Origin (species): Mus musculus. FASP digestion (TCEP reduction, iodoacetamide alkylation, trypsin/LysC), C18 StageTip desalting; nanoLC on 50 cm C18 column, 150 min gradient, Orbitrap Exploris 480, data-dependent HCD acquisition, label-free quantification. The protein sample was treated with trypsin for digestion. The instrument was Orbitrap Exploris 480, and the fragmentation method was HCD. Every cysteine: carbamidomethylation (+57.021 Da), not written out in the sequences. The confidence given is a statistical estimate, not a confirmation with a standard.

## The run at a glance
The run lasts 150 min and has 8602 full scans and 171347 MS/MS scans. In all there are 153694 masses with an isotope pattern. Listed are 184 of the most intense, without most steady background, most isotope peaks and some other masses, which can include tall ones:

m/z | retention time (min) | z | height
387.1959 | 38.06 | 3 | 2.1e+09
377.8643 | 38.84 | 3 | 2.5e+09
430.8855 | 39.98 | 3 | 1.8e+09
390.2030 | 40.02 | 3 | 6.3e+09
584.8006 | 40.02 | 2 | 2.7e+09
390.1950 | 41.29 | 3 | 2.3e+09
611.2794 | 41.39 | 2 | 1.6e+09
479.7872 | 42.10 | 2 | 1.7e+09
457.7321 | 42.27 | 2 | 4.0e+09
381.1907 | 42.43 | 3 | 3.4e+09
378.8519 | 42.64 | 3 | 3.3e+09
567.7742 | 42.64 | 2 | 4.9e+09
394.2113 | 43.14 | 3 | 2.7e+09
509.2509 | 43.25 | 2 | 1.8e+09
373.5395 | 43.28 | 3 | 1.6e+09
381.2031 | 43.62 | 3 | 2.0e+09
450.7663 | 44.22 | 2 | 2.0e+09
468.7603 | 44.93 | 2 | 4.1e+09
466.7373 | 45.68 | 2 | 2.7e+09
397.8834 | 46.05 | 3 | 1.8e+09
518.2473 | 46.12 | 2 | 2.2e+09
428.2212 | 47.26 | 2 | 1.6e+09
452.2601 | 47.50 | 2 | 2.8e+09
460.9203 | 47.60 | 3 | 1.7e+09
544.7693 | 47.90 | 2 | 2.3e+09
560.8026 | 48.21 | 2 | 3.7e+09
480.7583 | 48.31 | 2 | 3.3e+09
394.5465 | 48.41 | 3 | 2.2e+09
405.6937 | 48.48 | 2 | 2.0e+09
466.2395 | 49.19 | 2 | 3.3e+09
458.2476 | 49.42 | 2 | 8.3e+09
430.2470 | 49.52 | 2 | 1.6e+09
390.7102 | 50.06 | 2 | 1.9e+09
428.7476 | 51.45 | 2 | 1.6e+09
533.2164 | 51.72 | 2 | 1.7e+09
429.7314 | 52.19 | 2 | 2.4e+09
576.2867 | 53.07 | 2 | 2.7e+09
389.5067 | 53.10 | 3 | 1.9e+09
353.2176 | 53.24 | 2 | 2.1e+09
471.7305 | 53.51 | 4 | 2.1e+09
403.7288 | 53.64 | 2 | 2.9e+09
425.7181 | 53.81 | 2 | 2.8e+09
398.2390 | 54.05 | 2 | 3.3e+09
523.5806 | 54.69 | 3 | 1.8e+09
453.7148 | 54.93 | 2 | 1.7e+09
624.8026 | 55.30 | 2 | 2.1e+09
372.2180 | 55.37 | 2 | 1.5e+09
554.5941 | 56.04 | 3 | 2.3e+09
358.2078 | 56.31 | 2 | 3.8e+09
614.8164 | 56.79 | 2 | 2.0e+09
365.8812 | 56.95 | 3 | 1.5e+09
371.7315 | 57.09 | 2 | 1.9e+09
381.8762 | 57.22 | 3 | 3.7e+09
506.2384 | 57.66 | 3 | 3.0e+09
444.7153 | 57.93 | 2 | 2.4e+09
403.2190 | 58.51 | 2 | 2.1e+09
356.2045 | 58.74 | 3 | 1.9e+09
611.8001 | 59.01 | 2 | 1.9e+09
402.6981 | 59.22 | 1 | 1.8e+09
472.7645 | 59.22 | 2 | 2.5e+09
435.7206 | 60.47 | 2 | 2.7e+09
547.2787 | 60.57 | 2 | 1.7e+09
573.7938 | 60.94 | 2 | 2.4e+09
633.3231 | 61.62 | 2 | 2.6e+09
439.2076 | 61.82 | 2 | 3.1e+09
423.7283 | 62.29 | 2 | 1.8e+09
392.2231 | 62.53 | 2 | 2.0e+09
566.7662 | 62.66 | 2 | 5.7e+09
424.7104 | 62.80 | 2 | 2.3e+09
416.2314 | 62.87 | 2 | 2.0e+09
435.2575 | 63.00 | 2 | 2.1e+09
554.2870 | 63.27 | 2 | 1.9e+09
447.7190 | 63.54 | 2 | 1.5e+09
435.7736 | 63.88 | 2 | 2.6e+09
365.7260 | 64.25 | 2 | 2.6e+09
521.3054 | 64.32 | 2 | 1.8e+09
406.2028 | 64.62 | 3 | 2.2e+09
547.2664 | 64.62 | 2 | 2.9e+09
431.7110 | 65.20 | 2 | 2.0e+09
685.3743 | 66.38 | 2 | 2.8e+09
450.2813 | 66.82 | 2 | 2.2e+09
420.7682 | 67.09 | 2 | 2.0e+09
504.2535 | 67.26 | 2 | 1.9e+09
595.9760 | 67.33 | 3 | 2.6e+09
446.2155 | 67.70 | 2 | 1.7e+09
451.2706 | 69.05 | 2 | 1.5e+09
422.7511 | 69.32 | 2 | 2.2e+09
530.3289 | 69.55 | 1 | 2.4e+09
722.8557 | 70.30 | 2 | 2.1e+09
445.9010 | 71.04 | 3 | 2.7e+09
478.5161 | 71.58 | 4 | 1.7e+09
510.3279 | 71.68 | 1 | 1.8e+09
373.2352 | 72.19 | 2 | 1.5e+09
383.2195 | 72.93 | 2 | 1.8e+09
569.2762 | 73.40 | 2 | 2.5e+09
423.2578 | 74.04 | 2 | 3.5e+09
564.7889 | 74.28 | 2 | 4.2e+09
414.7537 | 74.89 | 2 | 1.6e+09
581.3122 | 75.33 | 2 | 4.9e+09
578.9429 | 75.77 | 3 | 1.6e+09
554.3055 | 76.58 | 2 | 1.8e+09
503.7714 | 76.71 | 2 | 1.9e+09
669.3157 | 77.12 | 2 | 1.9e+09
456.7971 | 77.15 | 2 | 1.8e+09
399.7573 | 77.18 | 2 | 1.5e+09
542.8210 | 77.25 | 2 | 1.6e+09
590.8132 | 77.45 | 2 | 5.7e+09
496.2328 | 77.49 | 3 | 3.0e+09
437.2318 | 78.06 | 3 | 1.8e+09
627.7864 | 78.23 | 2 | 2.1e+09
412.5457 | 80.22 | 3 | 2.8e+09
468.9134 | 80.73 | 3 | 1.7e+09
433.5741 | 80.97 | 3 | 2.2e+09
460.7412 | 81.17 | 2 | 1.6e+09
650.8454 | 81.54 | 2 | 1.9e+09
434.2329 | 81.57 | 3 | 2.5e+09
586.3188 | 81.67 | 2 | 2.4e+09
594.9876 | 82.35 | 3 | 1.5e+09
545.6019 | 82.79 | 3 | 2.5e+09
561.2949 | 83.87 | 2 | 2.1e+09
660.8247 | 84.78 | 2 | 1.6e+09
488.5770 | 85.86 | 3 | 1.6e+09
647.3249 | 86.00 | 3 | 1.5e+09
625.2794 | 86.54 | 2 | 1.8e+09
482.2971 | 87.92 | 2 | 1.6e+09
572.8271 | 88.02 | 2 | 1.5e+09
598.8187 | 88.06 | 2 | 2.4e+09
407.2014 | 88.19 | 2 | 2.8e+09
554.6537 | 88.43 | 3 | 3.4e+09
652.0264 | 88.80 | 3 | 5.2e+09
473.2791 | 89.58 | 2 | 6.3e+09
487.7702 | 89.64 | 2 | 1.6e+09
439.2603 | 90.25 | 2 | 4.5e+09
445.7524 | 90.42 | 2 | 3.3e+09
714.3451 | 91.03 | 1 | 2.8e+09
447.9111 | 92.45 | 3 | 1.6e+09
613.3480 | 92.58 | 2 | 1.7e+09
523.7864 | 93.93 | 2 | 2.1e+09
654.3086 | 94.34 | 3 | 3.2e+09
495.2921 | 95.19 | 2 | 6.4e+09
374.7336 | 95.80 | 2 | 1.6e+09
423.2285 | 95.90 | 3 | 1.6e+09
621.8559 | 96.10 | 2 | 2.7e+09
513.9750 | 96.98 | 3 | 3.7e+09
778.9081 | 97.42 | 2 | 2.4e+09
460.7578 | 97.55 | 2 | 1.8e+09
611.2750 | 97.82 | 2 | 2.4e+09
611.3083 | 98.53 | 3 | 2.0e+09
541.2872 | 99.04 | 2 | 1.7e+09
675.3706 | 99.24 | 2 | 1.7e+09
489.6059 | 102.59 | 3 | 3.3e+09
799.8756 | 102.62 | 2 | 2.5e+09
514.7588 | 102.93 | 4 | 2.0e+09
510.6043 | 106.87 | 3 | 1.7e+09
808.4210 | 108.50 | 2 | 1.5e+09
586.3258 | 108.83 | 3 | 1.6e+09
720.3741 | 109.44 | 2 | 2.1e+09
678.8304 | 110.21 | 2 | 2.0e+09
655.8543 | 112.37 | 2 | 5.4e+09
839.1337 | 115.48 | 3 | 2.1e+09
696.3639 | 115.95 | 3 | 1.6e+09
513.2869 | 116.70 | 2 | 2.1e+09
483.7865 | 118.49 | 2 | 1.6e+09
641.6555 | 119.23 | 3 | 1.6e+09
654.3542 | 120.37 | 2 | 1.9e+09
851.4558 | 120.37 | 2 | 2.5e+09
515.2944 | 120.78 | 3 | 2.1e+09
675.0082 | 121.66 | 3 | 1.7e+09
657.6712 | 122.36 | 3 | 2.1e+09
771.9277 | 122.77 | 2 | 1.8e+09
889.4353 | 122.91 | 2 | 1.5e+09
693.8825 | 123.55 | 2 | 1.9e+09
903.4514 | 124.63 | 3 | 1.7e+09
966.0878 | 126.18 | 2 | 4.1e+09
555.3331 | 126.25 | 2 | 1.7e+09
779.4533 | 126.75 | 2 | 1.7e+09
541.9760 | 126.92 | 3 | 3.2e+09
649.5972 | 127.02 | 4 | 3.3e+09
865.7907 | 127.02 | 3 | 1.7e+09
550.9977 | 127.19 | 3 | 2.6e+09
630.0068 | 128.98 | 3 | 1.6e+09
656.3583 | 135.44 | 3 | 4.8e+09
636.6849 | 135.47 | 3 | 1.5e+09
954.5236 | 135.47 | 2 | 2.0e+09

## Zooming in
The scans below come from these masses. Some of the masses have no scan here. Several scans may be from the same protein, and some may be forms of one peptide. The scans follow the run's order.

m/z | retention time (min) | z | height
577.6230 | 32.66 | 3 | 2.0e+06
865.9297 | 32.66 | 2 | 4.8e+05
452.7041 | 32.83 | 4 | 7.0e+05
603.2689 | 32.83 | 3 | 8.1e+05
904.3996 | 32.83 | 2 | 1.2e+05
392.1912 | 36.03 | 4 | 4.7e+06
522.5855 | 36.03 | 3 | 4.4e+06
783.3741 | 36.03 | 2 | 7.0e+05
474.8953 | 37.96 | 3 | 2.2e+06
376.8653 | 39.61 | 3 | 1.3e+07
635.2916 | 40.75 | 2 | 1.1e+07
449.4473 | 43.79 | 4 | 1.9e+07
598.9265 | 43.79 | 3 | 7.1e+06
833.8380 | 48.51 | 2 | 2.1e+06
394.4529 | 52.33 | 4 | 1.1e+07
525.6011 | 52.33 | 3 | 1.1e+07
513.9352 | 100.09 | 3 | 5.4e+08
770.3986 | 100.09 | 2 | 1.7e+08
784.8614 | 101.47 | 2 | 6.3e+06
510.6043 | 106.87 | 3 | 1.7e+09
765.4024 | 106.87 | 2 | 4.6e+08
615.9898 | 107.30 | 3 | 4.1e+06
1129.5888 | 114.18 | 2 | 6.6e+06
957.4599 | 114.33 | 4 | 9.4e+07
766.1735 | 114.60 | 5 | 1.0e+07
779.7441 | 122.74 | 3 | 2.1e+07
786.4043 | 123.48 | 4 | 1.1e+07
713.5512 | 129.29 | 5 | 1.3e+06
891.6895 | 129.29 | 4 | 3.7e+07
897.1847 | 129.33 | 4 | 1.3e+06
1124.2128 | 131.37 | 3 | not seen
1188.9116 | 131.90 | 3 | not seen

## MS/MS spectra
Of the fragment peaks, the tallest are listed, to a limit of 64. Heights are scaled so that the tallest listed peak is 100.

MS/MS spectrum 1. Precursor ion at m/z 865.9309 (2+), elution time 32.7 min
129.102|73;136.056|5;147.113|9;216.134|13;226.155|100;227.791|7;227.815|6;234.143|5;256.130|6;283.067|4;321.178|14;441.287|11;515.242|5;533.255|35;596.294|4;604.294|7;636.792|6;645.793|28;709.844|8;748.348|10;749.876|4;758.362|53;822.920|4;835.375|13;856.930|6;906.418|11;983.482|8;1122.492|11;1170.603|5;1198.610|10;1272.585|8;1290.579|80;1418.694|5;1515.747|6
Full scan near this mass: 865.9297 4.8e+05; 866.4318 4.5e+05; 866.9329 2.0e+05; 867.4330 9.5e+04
Candidates:
* SKPKPASEASGSAPDSSK 99%
Assigned peaks: 129.102 = y1-H2O; 147.113 = y1; 216.134 = b2; 226.155 = internal KP; 234.143 = y2; 256.130 = internal PAS; 321.178 = y3; 441.287 = b4; 515.242 = y5-H2O; 533.255 = y5; 604.294 = y6; 636.792 = y14-H2O²⁺; 645.793 = y14²⁺; 709.844 = y15²⁺; 748.348 = y8; 758.362 = y16²⁺; 835.375 = y9; 856.930 = prec-H2O²⁺; 906.418 = y10; 1122.492 = y12; 1198.610 = b13; 1272.585 = y14-H2O; 1290.579 = y14; 1418.694 = y15; 1515.747 = y16

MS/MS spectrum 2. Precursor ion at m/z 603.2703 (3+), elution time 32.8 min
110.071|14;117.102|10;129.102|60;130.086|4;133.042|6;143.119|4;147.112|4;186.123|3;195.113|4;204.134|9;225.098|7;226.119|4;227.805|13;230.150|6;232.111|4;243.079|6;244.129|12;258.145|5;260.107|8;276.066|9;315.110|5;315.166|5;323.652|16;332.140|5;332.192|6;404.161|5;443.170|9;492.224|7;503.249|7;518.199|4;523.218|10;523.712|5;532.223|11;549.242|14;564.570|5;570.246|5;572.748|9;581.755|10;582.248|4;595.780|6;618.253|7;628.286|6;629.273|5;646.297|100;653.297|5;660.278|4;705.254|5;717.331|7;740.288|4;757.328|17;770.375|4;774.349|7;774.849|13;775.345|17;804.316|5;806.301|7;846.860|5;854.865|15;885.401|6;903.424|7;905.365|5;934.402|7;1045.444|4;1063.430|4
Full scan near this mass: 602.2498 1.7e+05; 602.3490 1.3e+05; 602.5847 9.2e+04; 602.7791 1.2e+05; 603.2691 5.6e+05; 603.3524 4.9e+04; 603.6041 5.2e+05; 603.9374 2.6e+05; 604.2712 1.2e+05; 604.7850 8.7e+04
Candidates:
* VCDKDGETKEPGCQGK 99%
Assigned peaks: 129.102 = y1-H2O; 130.086 = y1-NH3; 133.042 = Imm-C(cam); 147.112 = y1; 186.123 = y2-H2O; 204.134 = y2; 230.150 = internal TK; 232.111 = a2; 244.129 = internal DK; 258.145 = internal KE; 260.107 = b2; 276.066 = internal CD; 315.110 = internal PGC; 315.166 = y3-NH3; 323.652 = y6²⁺; 332.192 = y3; 404.161 = internal CDK; 443.170 = internal PGCQ; 492.224 = y4; 532.223 = y5-NH3; 549.242 = y5; 570.246 = y15³⁺; 572.748 = b10-H2O²⁺; 581.755 = b10²⁺; 595.780 = y11²⁺; 618.253 = b5; 629.273 = y6-NH3; 646.297 = y6; 653.297 = y12²⁺; 717.331 = y13²⁺; 757.328 = y7-H2O; 774.849 = y14²⁺; 775.345 = y7; 804.316 = b7; 854.865 = y15²⁺; 903.424 = y8; 905.365 = b8

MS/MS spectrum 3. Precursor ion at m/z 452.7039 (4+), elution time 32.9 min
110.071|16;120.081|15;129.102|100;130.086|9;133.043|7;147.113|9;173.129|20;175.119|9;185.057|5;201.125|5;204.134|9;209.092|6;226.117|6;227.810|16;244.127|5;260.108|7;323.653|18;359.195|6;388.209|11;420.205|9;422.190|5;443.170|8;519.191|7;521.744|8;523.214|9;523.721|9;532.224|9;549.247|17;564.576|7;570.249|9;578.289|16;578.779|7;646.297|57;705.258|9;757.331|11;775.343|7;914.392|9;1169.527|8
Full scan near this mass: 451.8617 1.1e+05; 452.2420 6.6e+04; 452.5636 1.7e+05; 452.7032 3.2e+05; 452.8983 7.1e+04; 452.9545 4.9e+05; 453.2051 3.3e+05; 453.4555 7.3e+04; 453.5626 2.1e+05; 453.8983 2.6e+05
Same neutral mass as scan 2, at another charge and at about the same time. Shared peaks include that scan's b2, y1, y2, y5, y6, y6²⁺, y7 and y15³⁺.
Candidates:
* VCDKDGETKEPGCQGK 90%
Assigned peaks: 129.102 = y1-H2O; 130.086 = y1-NH3; 133.043 = Imm-C(cam); 147.113 = y1; 204.134 = y2; 260.108 = b2; 323.653 = y6²⁺; 359.195 = internal ETK; 443.170 = internal PGCQ; 519.191 = internal CDKD; 532.224 = y5-NH3; 549.247 = y5; 570.249 = y15³⁺; 646.297 = y6; 757.331 = y7-H2O; 775.343 = y7

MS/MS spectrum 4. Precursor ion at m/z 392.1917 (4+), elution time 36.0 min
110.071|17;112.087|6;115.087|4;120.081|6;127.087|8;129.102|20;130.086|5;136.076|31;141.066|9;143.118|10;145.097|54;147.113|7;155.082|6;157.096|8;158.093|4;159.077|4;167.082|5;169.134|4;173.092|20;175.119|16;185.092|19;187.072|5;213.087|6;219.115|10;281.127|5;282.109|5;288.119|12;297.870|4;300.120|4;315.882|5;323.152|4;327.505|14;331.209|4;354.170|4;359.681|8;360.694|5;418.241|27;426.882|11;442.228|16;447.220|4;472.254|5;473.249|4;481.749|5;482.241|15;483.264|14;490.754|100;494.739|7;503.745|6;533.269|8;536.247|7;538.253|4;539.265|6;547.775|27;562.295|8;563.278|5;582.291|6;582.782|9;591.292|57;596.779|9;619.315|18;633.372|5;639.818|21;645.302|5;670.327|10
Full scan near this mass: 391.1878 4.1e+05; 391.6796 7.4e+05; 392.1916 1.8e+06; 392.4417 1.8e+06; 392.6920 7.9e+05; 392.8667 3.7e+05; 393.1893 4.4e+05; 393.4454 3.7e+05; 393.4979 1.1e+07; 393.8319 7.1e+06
Candidates:
* TADPSNPGRHDSVGR 99%
Assigned peaks: 110.071 = Imm-H; 112.087 = Imm-R-NH3; 129.102 = internal VG-CO; 145.097 = a2; 155.082 = b2-H2O; 157.096 = internal VG; 158.093 = y1-NH3; 159.077 = internal AD-CO; 167.082 = internal PS-H2O; 173.092 = b2; 175.119 = y1; 185.092 = internal PS; 187.072 = internal AD; 213.087 = internal DP; 282.109 = internal DPS-H2O; 288.119 = b3; 300.120 = internal DPS; 327.505 = y9³⁺; 331.209 = y3; 418.241 = y4; 426.882 = y12³⁺; 442.228 = y8²⁺; 481.749 = y9-H2O²⁺; 482.241 = y9-NH3²⁺; 490.754 = y9²⁺; 533.269 = y5; 539.265 = y10-NH3²⁺; 547.775 = y10²⁺; 582.291 = y11-H2O²⁺; 582.782 = y11-NH3²⁺; 591.292 = y11²⁺; 639.818 = y12²⁺; 670.327 = y6

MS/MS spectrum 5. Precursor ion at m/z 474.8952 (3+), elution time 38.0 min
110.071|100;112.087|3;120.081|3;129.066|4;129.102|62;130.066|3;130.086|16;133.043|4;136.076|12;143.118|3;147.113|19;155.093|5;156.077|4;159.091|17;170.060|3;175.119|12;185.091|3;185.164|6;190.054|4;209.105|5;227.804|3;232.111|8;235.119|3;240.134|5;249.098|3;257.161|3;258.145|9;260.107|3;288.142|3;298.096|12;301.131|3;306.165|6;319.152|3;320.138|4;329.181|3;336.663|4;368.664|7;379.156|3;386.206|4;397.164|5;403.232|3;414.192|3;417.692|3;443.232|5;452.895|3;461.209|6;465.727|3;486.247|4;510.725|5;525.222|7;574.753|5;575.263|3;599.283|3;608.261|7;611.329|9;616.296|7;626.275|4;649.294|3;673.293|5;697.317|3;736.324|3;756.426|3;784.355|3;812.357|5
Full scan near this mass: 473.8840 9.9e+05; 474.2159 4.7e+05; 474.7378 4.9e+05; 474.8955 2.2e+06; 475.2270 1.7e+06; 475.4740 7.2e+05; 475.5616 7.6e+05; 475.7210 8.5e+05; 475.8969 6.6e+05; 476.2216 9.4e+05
Candidates:
* HCVQTWHAQQK 99%
Assigned peaks: 110.071 = Imm-H; 129.102 = y1-H2O; 130.086 = y1-NH3; 133.043 = Imm-C(cam); 147.113 = y1; 159.091 = Imm-W; 209.105 = internal HA; 232.111 = internal CV-CO; 257.161 = y2-H2O; 258.145 = y2-NH3; 260.107 = internal CV; 298.096 = b2; 306.165 = y5²⁺; 329.181 = internal VQT; 379.156 = b3-H2O; 386.206 = y3-NH3; 397.164 = b3; 403.232 = y3; 510.725 = b8²⁺; 525.222 = b4; 574.753 = b9²⁺; 608.261 = b5-H2O; 611.329 = y5; 626.275 = b5; 784.355 = a6; 812.357 = b6

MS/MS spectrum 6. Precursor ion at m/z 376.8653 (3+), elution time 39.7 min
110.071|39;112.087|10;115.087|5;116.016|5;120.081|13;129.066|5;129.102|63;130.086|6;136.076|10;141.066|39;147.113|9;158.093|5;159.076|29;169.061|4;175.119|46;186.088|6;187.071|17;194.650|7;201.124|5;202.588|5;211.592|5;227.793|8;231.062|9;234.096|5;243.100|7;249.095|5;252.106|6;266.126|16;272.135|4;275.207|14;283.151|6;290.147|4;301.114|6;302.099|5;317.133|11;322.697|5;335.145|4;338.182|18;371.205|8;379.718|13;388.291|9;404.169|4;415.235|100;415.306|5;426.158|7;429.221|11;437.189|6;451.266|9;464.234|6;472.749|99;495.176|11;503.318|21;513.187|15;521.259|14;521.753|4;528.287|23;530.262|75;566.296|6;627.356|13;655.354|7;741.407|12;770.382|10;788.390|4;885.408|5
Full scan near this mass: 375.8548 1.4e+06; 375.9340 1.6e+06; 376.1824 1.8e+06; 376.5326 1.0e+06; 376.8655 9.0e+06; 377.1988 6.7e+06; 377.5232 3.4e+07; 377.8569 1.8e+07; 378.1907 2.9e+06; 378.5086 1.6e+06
Candidates:
* HQCSIDLKK 99%
Assigned peaks: 110.071 = Imm-H; 129.102 = y1-H2O; 130.086 = y1-NH3; 147.113 = y1; 194.650 = y3²⁺; 249.095 = b2-NH3; 266.126 = b2; 275.207 = y2; 388.291 = y3; 426.158 = b3; 495.176 = b4-H2O; 503.318 = y4; 513.187 = b4

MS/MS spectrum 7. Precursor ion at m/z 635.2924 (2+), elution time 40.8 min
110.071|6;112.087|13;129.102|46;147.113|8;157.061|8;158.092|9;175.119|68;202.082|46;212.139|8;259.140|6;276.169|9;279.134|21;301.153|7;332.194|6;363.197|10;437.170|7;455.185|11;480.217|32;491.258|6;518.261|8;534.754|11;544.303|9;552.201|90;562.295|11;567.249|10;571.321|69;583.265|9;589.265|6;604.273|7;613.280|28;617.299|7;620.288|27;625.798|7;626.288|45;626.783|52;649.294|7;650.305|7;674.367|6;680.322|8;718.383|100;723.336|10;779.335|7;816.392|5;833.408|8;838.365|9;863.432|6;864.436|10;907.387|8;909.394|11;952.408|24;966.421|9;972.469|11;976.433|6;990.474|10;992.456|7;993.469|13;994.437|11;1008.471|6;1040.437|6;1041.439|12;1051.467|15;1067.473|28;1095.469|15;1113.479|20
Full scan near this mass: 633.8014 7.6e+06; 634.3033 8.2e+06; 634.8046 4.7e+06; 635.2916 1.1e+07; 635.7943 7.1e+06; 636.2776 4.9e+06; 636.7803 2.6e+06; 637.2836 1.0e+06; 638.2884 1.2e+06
Candidates: unidentified

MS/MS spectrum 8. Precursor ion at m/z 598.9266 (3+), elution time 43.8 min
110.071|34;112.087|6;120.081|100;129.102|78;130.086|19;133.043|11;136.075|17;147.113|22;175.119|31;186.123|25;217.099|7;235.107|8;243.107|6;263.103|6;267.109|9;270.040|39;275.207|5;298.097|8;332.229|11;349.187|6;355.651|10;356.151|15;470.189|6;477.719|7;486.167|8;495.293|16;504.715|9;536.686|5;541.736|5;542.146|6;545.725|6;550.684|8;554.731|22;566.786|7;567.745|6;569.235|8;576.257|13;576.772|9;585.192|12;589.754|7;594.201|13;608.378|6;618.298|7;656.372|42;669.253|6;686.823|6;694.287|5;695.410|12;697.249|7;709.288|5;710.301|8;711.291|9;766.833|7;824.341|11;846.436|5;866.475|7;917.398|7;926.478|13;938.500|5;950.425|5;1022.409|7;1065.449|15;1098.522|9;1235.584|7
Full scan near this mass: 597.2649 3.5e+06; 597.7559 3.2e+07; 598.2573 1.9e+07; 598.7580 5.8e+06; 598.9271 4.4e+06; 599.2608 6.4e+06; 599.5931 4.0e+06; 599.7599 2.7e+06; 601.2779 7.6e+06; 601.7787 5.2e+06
Candidates:
* FDCHHCNESLYGKK 99%
Assigned peaks: 110.071 = Imm-H; 120.081 = Imm-F; 129.102 = y1-H2O; 130.086 = y1-NH3; 133.043 = Imm-C(cam); 136.075 = Imm-Y; 147.113 = y1; 186.123 = internal GK; 235.107 = a2; 263.103 = b2; 275.207 = y2; 298.097 = internal CH; 332.229 = y3; 349.187 = internal YGK; 486.167 = b7²⁺; 495.293 = y4; 550.684 = b8²⁺; 585.192 = b9-H2O²⁺; 594.201 = b9²⁺; 608.378 = y5; 618.298 = y10²⁺; 669.253 = a5; 686.823 = y11²⁺; 695.410 = y6; 697.249 = b5; 766.833 = y12²⁺; 824.341 = y13²⁺; 938.500 = y8; 1098.522 = y9; 1235.584 = y10

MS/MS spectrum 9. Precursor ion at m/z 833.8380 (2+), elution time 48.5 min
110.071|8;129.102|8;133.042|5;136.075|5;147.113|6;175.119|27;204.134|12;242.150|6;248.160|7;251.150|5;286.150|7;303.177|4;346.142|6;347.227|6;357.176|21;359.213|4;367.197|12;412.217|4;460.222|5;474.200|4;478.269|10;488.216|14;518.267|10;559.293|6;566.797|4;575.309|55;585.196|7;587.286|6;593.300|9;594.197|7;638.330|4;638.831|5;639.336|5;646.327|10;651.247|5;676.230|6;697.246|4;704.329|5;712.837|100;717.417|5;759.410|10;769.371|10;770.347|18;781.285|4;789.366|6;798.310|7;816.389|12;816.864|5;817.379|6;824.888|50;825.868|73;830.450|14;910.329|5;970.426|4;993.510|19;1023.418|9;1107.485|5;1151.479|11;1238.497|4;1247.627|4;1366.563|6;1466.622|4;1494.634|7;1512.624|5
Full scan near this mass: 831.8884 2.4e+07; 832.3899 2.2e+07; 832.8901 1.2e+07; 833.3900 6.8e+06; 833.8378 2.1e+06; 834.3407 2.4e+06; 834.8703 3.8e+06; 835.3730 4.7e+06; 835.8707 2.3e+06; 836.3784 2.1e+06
Compared with scan 8, this peptide measures about 128.10 Da lighter. Recurring here: scan 8's b5, b9²⁺ and y1. Moved by the same mass: scan 8's y3 to 204.134 (y2 here), y4 to 367.197 (y3 here), y9 to 970.426 (y8 here), y10 to 1107.485 (y9 here).
Candidates:
* FDCHHCNESLYGK 90%
Assigned peaks: 110.071 = Imm-H; 129.102 = y1-H2O; 133.042 = Imm-C(cam); 136.075 = Imm-Y; 147.113 = y1; 204.134 = y2; 367.197 = y3; 585.196 = b9-H2O²⁺; 594.197 = b9²⁺; 697.246 = b5; 970.426 = y8; 1107.485 = y9

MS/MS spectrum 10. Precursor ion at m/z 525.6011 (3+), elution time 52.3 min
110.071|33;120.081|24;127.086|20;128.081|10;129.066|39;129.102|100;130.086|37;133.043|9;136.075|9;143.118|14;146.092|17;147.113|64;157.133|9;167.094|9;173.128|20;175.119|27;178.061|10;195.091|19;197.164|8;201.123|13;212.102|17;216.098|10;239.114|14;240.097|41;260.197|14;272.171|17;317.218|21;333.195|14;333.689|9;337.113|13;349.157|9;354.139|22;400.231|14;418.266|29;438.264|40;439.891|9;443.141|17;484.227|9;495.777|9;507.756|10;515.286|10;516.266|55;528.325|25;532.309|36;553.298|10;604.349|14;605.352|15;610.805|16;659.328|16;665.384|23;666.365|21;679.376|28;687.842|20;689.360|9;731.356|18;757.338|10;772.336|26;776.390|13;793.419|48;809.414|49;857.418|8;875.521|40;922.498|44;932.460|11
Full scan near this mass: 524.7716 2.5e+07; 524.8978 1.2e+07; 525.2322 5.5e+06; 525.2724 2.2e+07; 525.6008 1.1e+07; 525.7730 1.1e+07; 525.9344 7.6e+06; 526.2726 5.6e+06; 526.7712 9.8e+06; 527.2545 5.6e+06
Candidates:
* LSGPDDDPLHKQPR 99%
Assigned peaks: 110.071 = Imm-H; 173.128 = a2; 175.119 = y1; 201.123 = b2; 272.171 = y2; 333.195 = y5²⁺; 400.231 = y3; 438.264 = y7²⁺; 439.891 = y11³⁺; 443.141 = internal PDDD; 495.777 = y8²⁺; 528.325 = y4; 610.805 = y10²⁺; 659.328 = y11²⁺; 665.384 = y5; 687.842 = y12²⁺; 731.356 = y13²⁺; 875.521 = y7

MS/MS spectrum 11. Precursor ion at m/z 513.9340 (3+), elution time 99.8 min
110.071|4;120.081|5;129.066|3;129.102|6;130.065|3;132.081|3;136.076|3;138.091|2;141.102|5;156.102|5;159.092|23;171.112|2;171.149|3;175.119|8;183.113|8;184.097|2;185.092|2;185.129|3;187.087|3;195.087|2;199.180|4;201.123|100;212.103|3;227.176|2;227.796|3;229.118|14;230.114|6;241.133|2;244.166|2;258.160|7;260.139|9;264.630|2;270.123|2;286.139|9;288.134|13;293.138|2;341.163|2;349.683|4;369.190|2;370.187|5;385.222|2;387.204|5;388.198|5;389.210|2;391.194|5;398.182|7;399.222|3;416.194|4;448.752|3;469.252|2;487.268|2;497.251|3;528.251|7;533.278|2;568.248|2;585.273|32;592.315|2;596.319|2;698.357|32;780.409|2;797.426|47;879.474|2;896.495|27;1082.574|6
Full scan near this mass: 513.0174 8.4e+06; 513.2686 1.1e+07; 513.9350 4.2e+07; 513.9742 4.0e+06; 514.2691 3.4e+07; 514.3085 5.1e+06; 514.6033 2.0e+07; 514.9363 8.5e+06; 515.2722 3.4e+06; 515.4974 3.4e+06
Candidates:
* DLGATWVVLGHSER 99%
Assigned peaks: 110.071 = Imm-H; 129.066 = internal GA; 159.092 = Imm-W; 171.112 = internal LG; 175.119 = y1; 195.087 = internal GH; 201.123 = a2; 212.103 = internal GAT-H2O; 229.118 = b2; 230.114 = internal GAT; 260.139 = internal TW-CO; 264.630 = y4²⁺; 270.123 = internal TW-H2O; 286.139 = b3; 288.134 = internal TW; 293.138 = y5²⁺; 349.683 = y6²⁺; 369.190 = internal TWV-H2O; 385.222 = internal WVV; 387.204 = internal TWV; 391.194 = y3; 416.194 = internal GATW; 448.752 = y8²⁺; 528.251 = y4; 533.278 = y9-NH3²⁺; 568.248 = y5-NH3; 585.273 = y5; 592.315 = y10²⁺; 698.357 = y6; 797.426 = y7; 879.474 = y8-NH3; 896.495 = y8; 1082.574 = y9

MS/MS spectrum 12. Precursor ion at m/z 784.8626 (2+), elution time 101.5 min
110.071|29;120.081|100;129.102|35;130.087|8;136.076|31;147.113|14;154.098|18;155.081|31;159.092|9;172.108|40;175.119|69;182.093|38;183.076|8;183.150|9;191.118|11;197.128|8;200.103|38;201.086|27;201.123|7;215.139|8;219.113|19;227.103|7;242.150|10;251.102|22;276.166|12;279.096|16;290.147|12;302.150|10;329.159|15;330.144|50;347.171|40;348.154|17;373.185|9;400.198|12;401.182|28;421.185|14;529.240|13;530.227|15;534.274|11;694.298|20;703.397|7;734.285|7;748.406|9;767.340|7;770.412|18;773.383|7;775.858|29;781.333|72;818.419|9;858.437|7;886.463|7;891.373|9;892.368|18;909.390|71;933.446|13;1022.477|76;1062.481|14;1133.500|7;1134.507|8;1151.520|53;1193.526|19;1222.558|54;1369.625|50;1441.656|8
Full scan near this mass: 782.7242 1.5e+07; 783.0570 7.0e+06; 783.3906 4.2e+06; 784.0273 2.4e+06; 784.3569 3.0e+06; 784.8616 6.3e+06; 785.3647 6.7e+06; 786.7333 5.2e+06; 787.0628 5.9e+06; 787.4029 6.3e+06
Candidates:
* QAFAELQSCLMDR 99%
Assigned peaks: 120.081 = Imm-F; 172.108 = a2; 175.119 = y1; 182.093 = b2-H2O; 183.076 = b2-NH3; 191.118 = internal AF-CO; 200.103 = b2; 201.086 = internal AE; 219.113 = internal AF; 242.150 = internal LQ; 290.147 = y2; 329.159 = b3-H2O; 330.144 = b3-NH3; 347.171 = b3; 348.154 = internal FAE; 400.198 = b4-H2O; 401.182 = b4-NH3; 421.185 = y3; 529.240 = b5-H2O; 530.227 = b5-NH3; 534.274 = y4; 694.298 = y5; 775.858 = prec-H2O²⁺; 781.333 = y6; 891.373 = y7-H2O; 892.368 = y7-NH3; 909.390 = y7; 1022.477 = y8; 1133.500 = y9-H2O; 1134.507 = y9-H2O M+1; 1151.520 = y9; 1222.558 = y10; 1369.625 = y11

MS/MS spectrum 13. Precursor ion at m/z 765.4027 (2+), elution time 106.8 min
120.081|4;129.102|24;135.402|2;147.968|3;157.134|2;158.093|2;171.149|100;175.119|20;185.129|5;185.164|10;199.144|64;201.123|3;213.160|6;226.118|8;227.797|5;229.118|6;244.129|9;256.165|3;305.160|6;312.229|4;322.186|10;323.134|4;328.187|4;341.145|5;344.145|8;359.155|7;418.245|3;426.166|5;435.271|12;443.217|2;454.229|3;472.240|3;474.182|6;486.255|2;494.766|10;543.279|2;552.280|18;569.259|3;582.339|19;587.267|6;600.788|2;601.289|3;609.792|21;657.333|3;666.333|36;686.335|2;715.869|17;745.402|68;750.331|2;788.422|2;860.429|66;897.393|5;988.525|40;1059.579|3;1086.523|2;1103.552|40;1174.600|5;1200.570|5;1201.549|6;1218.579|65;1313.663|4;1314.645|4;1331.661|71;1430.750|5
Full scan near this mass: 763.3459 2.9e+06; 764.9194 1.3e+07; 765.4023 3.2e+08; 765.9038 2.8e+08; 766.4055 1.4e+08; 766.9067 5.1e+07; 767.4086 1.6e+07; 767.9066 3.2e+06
Candidates:
* VVLDDKDYFLFR 99%
Assigned peaks: 120.081 = Imm-F; 158.093 = y1-NH3; 171.149 = a2; 175.119 = y1; 185.164 = internal VL-CO; 199.144 = b2; 201.123 = internal LD-CO; 213.160 = internal VL; 229.118 = internal LD; 244.129 = internal DK; 305.160 = y2-NH3; 312.229 = b3; 322.186 = y2; 328.187 = internal VLD; 344.145 = internal LDD; 359.155 = internal DDK; 418.245 = y3-NH3; 426.166 = internal DYF; 435.271 = y3; 472.240 = internal LDDK; 474.182 = internal DDKD; 486.255 = y7-NH3²⁺; 494.766 = y7²⁺; 543.279 = y8-H2O²⁺; 552.280 = y8²⁺; 582.339 = y4; 600.788 = y9-H2O²⁺; 601.289 = y9-H2O²⁺ M+1; 609.792 = y9²⁺; 657.333 = y10-H2O²⁺; 666.333 = y10²⁺; 715.869 = y11²⁺; 745.402 = y5; 860.429 = y6; 988.525 = y7; 1086.523 = y8-NH3; 1103.552 = y8; 1200.570 = y9-H2O; 1201.549 = y9-NH3; 1218.579 = y9; 1313.663 = y10-H2O; 1314.645 = y10-NH3; 1331.661 = y10

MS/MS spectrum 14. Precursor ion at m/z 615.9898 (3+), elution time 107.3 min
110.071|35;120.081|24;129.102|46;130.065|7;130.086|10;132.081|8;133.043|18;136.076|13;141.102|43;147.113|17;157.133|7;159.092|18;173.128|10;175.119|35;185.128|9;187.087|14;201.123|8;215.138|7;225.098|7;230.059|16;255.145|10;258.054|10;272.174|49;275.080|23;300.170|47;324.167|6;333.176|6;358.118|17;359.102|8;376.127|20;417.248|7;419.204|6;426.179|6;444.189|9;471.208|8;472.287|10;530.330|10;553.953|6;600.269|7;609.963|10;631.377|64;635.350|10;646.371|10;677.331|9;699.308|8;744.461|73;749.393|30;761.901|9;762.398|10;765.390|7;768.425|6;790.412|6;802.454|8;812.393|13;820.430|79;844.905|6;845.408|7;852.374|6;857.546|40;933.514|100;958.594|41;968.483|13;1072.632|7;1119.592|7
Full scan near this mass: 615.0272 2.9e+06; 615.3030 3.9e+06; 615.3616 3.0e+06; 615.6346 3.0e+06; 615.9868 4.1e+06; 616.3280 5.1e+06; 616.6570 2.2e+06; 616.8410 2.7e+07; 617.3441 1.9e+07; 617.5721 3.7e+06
Candidates: not identified

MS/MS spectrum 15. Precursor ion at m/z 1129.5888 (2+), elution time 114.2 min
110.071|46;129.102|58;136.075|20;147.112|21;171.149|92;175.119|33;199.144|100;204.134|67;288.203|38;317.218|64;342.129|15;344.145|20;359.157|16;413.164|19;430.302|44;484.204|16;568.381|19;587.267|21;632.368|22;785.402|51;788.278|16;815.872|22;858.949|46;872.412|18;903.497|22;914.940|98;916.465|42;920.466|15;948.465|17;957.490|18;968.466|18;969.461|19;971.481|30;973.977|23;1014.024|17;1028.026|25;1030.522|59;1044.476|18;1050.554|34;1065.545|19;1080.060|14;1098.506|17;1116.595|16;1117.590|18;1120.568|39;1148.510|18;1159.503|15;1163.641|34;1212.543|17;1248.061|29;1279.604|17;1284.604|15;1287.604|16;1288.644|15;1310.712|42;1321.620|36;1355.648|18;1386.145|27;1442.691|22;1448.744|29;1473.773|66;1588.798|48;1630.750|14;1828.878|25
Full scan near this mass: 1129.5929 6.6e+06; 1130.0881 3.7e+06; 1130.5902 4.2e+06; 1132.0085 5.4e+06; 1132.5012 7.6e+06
Relative to scan 13, the neutral mass is about 728.37 Da heavier. The peaks in common include scan 13's b2. Shifted by that mass: scan 13's y2 to 1050.554 (y9 here), y3 to 1163.641 (y10 here), y4 to 1310.712 (y11 here), y5 to 1473.773 (y12 here), y6 to 1588.798 (y13 here).
Candidates:
* VVLDDKDYFLFRDSDILGK 99%
Assigned peaks: 129.102 = y1-H2O; 136.075 = Imm-Y; 147.112 = y1; 171.149 = a2; 199.144 = b2; 204.134 = y2; 317.218 = y3; 344.145 = internal LDD; 359.157 = internal DDK; 430.302 = y4; 785.402 = b7; 858.949 = y14²⁺; 914.940 = b15²⁺; 916.465 = y15²⁺; 920.466 = a8; 948.465 = b8; 971.481 = b16²⁺; 973.977 = y16²⁺; 1028.026 = b17²⁺; 1030.522 = y17²⁺; 1050.554 = y9; 1080.060 = y18²⁺; 1163.641 = y10; 1310.712 = y11; 1473.773 = y12; 1588.798 = y13; 1828.878 = b15

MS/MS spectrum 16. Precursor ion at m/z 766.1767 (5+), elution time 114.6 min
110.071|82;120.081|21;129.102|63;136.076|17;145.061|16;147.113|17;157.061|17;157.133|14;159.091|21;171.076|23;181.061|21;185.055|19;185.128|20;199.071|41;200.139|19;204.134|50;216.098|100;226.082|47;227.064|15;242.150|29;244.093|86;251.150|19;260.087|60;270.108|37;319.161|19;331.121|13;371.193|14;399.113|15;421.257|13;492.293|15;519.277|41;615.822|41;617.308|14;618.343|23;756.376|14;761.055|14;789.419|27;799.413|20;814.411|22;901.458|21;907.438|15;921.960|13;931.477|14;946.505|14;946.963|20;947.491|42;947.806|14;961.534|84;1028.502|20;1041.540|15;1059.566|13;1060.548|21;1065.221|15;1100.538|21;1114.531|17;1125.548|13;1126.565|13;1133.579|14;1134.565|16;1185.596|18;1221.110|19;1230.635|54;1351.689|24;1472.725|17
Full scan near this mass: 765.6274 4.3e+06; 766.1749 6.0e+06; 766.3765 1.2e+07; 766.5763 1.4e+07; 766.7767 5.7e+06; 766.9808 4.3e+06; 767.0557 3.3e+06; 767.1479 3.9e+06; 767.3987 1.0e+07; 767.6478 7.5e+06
Candidates:
* NESGDMAAVIHPNLQDQDWKPLHPGDPVFVSLDGK 90%
Assigned peaks: 110.071 = Imm-H; 120.081 = Imm-F; 129.102 = y1-H2O; 145.061 = internal SG; 147.113 = y1; 159.091 = Imm-W; 204.134 = y2; 216.098 = a2; 226.082 = b2-H2O; 227.064 = b2-NH3; 242.150 = internal LQ; 244.093 = b2; 251.150 = internal IH; 260.087 = internal SGD; 270.108 = internal PGD; 319.161 = y3; 331.121 = b3; 421.257 = internal AVIH; 519.277 = y5; 615.822 = y12²⁺; 617.308 = internal PLHPGD; 618.343 = y6; 789.419 = y15²⁺; 901.458 = y24³⁺; 946.505 = y17²⁺; 961.534 = y9; 1041.540 = y28³⁺; 1065.221 = y29³⁺; 1133.579 = y11; 1230.635 = y12; 1351.689 = y24²⁺

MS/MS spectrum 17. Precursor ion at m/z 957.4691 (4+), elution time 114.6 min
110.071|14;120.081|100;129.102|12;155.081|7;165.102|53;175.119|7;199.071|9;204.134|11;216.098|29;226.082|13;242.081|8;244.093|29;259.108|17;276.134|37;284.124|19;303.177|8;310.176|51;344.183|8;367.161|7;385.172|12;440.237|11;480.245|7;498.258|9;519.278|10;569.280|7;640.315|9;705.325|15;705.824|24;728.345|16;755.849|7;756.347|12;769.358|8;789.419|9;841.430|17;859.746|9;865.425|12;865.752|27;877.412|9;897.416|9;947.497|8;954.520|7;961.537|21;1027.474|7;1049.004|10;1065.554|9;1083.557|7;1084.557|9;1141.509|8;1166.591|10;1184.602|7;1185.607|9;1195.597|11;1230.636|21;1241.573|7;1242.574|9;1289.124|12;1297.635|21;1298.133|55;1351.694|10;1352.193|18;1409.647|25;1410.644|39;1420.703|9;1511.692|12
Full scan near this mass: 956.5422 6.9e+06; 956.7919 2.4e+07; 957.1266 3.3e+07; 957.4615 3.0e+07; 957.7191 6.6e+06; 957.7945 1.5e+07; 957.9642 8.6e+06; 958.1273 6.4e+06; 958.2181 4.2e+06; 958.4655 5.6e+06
The same neutral mass as scan 16, at another charge and at about the same time. The peaks in common include that scan's b2, y2, y5, y9, y12, y15²⁺ and y24²⁺.
Candidates:
* NESGDMAAVIHPNLQDQDWKPLHPGDPVFVSLDGK 60%
Assigned peaks: 110.071 = Imm-H; 120.081 = Imm-F; 129.102 = y1-H2O; 204.134 = y2; 216.098 = a2; 226.082 = b2-H2O; 244.093 = b2; 367.161 = internal PGDP; 519.278 = y5; 789.419 = y15²⁺; 961.537 = y9; 1230.636 = y12; 1351.694 = y24²⁺; 1352.193 = y24²⁺ M+1
Further peaks fit a co-eluting peptide: FQPGETLTEILETPATNEQEAEHQR, 3+, precursor 956.79. Ions: 175.119 = y1; 276.134 = b2; 303.177 = y2; 440.237 = y3; 569.280 = y4; 640.315 = y5; 769.358 = y6; 897.416 = y7; 1409.647 = y12

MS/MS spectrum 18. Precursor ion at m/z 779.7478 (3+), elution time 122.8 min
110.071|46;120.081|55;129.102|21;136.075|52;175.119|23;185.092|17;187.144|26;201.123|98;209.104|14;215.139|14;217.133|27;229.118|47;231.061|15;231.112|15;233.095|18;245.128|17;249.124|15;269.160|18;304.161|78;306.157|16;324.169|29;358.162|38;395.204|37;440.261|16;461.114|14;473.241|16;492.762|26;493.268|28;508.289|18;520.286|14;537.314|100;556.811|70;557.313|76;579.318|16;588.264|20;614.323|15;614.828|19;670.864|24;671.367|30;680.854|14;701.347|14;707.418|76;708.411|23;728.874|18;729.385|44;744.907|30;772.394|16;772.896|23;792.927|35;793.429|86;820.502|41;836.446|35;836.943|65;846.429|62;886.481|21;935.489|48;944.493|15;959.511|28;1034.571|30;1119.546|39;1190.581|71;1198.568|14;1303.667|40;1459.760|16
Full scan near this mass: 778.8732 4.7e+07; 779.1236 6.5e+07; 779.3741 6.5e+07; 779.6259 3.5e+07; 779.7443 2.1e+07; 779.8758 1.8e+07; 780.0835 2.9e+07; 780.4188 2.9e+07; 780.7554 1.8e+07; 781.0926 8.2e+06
Candidates:
* VSHALAEGLGVIACIGEKLDER 99%
Assigned peaks: 110.071 = Imm-H; 175.119 = y1; 304.161 = y2; 306.157 = b3-H2O; 324.169 = b3; 358.162 = internal LDE; 395.204 = b4; 508.289 = b5; 579.318 = b6; 680.854 = b14-H2O²⁺; 772.394 = y6-NH3; 846.429 = y7; 935.489 = b10; 959.511 = y8; 1034.571 = b11; 1119.546 = y9; 1190.581 = y10; 1303.667 = y11; 1459.760 = y13
Further peaks fit a co-eluting peptide: EMAGDNKLLGQFTLIGIPPAPR, 3+, precursor 780.09. Ions: 440.261 = y4; 537.314 = y5; 707.418 = y7; 820.502 = y8

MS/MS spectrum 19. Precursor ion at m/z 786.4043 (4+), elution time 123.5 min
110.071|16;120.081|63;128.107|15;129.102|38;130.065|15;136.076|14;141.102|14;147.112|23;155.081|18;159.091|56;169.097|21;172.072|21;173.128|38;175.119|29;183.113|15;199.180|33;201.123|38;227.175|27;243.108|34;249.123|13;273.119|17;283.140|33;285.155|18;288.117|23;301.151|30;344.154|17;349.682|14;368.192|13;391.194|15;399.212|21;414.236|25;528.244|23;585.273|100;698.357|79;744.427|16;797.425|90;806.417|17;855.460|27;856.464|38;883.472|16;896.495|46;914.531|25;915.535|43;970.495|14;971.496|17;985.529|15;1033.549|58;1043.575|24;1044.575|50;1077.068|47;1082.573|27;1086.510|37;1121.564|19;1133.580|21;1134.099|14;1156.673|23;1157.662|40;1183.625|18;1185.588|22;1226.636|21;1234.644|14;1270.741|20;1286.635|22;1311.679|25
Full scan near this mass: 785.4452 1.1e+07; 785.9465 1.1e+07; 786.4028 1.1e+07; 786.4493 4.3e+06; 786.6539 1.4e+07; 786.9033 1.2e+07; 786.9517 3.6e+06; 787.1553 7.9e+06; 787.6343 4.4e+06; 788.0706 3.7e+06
Against scan 11, the neutral mass is about 1602.81 Da heavier. The peaks in common include that scan's y1, y3, y5, y6, y6²⁺, y7, y8 and y9.
Candidates:
* VTNGAFTGEISPGMIKDLGATWVVLGHSER 90%
Assigned peaks: 110.071 = Imm-H; 120.081 = Imm-F; 155.081 = internal PG; 159.091 = Imm-W; 172.072 = internal NG; 173.128 = a2; 175.119 = y1; 183.113 = b2-H2O; 201.123 = b2; 243.108 = internal NGA; 249.123 = internal FT; 273.119 = internal TNG; 288.117 = internal TGE; 344.154 = internal TNGA; 349.682 = y6²⁺; 391.194 = y3; 399.212 = y7²⁺; 585.273 = y5; 698.357 = y6; 797.425 = y7; 896.495 = y8; 971.496 = b20-H2O²⁺; 1033.549 = y19²⁺; 1077.068 = y20²⁺; 1082.573 = y9; 1183.625 = y10; 1226.636 = y23²⁺; 1311.679 = y12
Further peaks fit a co-eluting peptide: ATQLLEGLVQELQK, 2+, precursor 785.45. Ions: 147.112 = y1; 301.151 = b3; 414.236 = b4; 744.427 = y6; 914.531 = y8; 1043.575 = y9

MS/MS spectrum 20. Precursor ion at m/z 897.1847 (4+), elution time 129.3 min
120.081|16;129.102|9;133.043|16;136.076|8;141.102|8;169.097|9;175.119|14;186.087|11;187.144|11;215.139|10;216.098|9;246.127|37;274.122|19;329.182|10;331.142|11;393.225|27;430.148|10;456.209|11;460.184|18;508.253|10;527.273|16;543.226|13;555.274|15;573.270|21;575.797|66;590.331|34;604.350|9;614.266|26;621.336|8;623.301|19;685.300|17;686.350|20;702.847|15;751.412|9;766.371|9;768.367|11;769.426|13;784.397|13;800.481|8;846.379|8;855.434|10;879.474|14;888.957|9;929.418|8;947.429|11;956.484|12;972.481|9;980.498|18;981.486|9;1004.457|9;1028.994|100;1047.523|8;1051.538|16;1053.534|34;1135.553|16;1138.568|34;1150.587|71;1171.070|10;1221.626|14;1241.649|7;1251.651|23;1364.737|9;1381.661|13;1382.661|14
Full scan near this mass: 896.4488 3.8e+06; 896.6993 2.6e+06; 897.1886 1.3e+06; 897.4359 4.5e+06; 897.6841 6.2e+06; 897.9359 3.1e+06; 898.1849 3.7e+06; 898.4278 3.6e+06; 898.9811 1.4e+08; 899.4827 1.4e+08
Candidates:
* CLGELICTLNAANVPAGTEVVCAPPTAYIDFAR with a sodium ion in place of a proton (+21.982 Da) (unlocalised) 90%
Assigned peaks: 120.081 = Imm-F; 133.043 = a1; 136.076 = Imm-Y; 141.102 = internal PA-CO; 169.097 = internal PA; 175.119 = y1; 186.087 = internal NA; 187.144 = internal TL-CO; 215.139 = internal TL; 246.127 = a2; 274.122 = b2; 329.182 = internal TLN; 331.142 = b3; 393.225 = y3; 460.184 = b4; 508.253 = y4; 527.273 = y9²⁺; 573.270 = b5; 575.797 = y10²⁺; 621.336 = y5; 686.350 = b6; 784.397 = y6; 846.379 = b7; 855.434 = y7; 929.418 = b8-H2O; 947.429 = b8; 956.484 = y8; 1028.994 = y19²⁺; 1053.534 = y9; 1135.553 = y21²⁺; 1150.587 = y10; 1171.070 = y22²⁺; 1221.626 = y11; 1381.661 = y12; 1382.661 = y12 M+1

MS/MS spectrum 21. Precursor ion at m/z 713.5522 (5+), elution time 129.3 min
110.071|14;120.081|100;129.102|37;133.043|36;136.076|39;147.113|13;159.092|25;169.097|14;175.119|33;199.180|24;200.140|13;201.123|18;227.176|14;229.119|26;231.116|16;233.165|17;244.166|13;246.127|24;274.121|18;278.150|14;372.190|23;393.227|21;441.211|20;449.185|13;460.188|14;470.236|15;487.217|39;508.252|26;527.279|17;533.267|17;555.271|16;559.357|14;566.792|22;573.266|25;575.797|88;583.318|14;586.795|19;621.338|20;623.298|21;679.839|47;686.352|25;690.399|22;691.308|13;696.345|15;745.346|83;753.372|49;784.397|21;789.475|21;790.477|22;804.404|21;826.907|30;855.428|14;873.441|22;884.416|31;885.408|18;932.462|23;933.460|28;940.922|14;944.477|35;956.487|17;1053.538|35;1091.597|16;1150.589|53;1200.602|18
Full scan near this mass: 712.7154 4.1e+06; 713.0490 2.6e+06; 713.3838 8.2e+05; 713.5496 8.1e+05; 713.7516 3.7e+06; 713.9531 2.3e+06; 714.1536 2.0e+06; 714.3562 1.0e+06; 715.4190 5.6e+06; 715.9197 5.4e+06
Relative to scan 20, the neutral mass is about 21.99 Da lighter. Recurring here: that scan's y5, y6, y7, y8, y9, y9²⁺, y10 and y10²⁺.
Candidates:
* CLGELICTLNAANVPAGTEVVCAPPTAYIDFAR 90%
Assigned peaks: 120.081 = Imm-F; 133.043 = a1; 136.076 = Imm-Y; 169.097 = internal PA; 175.119 = y1; 199.180 = internal LI-CO; 201.123 = internal EV-CO; 227.176 = internal LI; 229.119 = internal EV; 246.127 = a2; 274.121 = b2; 393.227 = y3; 460.188 = b4; 470.236 = y8-NH3²⁺; 508.252 = y4; 527.279 = y9²⁺; 555.271 = b5-H2O; 566.792 = y10-H2O²⁺; 573.266 = b5; 575.797 = y10²⁺; 621.338 = y5; 686.352 = b6; 784.397 = y6; 855.428 = y7; 956.487 = y8; 1053.538 = y9; 1150.589 = y10

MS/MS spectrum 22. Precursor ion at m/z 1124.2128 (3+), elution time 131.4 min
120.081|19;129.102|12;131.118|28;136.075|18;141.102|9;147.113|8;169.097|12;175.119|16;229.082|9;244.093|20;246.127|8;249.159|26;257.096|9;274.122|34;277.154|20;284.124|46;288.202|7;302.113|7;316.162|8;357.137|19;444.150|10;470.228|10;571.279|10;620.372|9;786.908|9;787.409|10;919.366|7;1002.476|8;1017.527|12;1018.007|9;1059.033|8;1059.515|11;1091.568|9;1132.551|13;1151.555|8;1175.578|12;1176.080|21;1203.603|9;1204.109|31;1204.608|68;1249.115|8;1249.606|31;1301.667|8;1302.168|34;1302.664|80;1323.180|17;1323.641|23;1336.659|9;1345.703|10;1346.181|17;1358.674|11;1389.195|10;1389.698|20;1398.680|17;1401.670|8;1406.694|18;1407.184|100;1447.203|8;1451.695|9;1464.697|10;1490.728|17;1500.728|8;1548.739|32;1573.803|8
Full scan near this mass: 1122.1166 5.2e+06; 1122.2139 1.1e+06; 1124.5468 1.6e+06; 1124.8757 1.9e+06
Candidates:
* ICPADPAFFSFINNSDLWVAN(+0.98)IETGEERR as its M+1 isotope 75%
* ICPADPAFFSFINN(+0.98)SDLWVANIETGEERR as its M+1 isotope 5%
* ICPADPAFFSFIN(+0.98)NSDLWVANIETGEERR as its M+1 isotope 5%
Assigned peaks for the leading candidate: 120.081 = Imm-F; 175.119 = y1; 246.127 = a2; 274.122 = b2; 284.124 = internal PAD; 787.409 = y13²⁺; 1002.476 = y17²⁺; 1059.033 = y18²⁺; 1132.551 = y19²⁺; 1175.578 = y10; 1176.080 = y20²⁺; 1249.606 = y21²⁺; 1358.674 = y23²⁺; 1398.680 = y24-NH3²⁺; 1407.184 = y24²⁺; 1464.697 = y25²⁺; 1548.739 = y27²⁺; 1573.803 = y13

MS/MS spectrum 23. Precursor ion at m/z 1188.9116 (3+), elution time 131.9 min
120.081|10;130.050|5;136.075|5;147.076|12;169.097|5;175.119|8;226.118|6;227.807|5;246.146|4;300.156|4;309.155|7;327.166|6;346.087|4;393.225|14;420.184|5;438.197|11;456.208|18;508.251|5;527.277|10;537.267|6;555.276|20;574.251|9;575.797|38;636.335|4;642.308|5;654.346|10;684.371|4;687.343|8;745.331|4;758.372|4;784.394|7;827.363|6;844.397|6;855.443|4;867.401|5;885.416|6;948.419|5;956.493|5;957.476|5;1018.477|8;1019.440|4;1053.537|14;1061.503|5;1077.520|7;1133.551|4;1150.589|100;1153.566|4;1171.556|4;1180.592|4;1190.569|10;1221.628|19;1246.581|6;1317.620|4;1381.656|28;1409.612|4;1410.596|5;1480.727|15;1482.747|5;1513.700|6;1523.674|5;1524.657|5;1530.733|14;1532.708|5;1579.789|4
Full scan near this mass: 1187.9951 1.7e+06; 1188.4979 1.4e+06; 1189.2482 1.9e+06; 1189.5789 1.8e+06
Candidates: no confident match

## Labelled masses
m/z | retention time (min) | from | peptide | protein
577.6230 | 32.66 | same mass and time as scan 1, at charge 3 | SKPKPASEASGSAPDSSK | Spats2
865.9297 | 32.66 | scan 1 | SKPKPASEASGSAPDSSK | Spats2
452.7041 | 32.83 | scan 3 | VCDKDGETKEPGCQGK | Macf1
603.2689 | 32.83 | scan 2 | VCDKDGETKEPGCQGK | Macf1
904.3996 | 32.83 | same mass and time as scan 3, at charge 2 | VCDKDGETKEPGCQGK | Macf1
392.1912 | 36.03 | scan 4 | TADPSNPGRHDSVGR | Spats2
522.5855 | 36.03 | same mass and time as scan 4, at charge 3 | TADPSNPGRHDSVGR | Spats2
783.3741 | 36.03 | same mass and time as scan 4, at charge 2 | TADPSNPGRHDSVGR | Spats2
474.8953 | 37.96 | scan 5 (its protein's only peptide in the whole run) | HCVQTWHAQQK | Arhgef17 (rests on one peptide)
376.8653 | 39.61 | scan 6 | HQCSIDLKK | Ddi2 (or a close relative)
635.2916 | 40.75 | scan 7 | unknown | -
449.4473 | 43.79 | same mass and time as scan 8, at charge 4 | FDCHHCNESLYGKK | Fhl2
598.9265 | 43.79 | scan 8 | FDCHHCNESLYGKK | Fhl2
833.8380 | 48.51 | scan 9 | FDCHHCNESLYGK | Fhl2
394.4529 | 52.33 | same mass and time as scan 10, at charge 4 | LSGPDDDPLHKQPR | Dpp9
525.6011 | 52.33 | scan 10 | LSGPDDDPLHKQPR | Dpp9
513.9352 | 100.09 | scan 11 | DLGATWVVLGHSER | Tpi1
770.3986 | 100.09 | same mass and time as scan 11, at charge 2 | DLGATWVVLGHSER | Tpi1
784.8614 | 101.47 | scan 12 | QAFAELQSCLMDR | Spats2
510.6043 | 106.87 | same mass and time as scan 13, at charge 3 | VVLDDKDYFLFR | Hspe1
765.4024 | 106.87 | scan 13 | VVLDDKDYFLFR | Hspe1
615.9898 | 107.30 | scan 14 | unknown | -
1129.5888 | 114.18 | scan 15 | VVLDDKDYFLFRDSDILGK | Hspe1
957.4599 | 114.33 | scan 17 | NESGDMAAVIHPNLQDQDWKPLHPGDPVFVSLDGK (uncertain) | Aspa, if the peptide is right
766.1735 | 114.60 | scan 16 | NESGDMAAVIHPNLQDQDWKPLHPGDPVFVSLDGK | Aspa
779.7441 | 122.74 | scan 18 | VSHALAEGLGVIACIGEKLDER | Tpi1
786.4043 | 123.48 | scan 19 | VTNGAFTGEISPGMIKDLGATWVVLGHSER | Tpi1
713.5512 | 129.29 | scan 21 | CLGELICTLNAANVPAGTEVVCAPPTAYIDFAR | Tpi1
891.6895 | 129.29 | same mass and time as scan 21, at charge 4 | CLGELICTLNAANVPAGTEVVCAPPTAYIDFAR | Tpi1
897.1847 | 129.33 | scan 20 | CLGELICTLNAANVPAGTEVVCAPPTAYIDFAR and a sodium ion in place of a proton (+21.982 Da), position not fixed by the fragments | Tpi1
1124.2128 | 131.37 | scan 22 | ICPADPAFFSFINNSDLWVAN(+0.98)IETGEERR as its M+1 isotope (uncertain) | Dpp9
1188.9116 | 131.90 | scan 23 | unknown | -

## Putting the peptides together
- Scans 1, 4 and 12: 3 peptides of Spermatogenesis-associated serine-rich protein 2 (Spats2, Q8K1N4). These scans cover residues 94-111, 272-284 and 461-475 of its 545 residues.
- Scans 8 and 9: 2 peptides of Four and a half LIM domains protein 2 (Fhl2, O70433). These scans cover residues 5-18 of its 279 residues.
- Scans 10 and 22: 2 peptides of Dipeptidyl peptidase 9 (Dpp9, Q8BVG4). These scans cover residues 192-220 and 576-589 of its 862 residues.
- Scans 11, 18, 19, 20 and 21: 4 peptides of Triosephosphate isomerase (Tpi1, P17751). These scans cover residues 21-53, 70-99 and 114-135 of its 249 residues.
- Scans 13 and 15: 2 peptides of 10 kDa heat shock protein, mitochondrial (Hspe1, Q64433). These scans cover residues 81-99 of its 102 residues.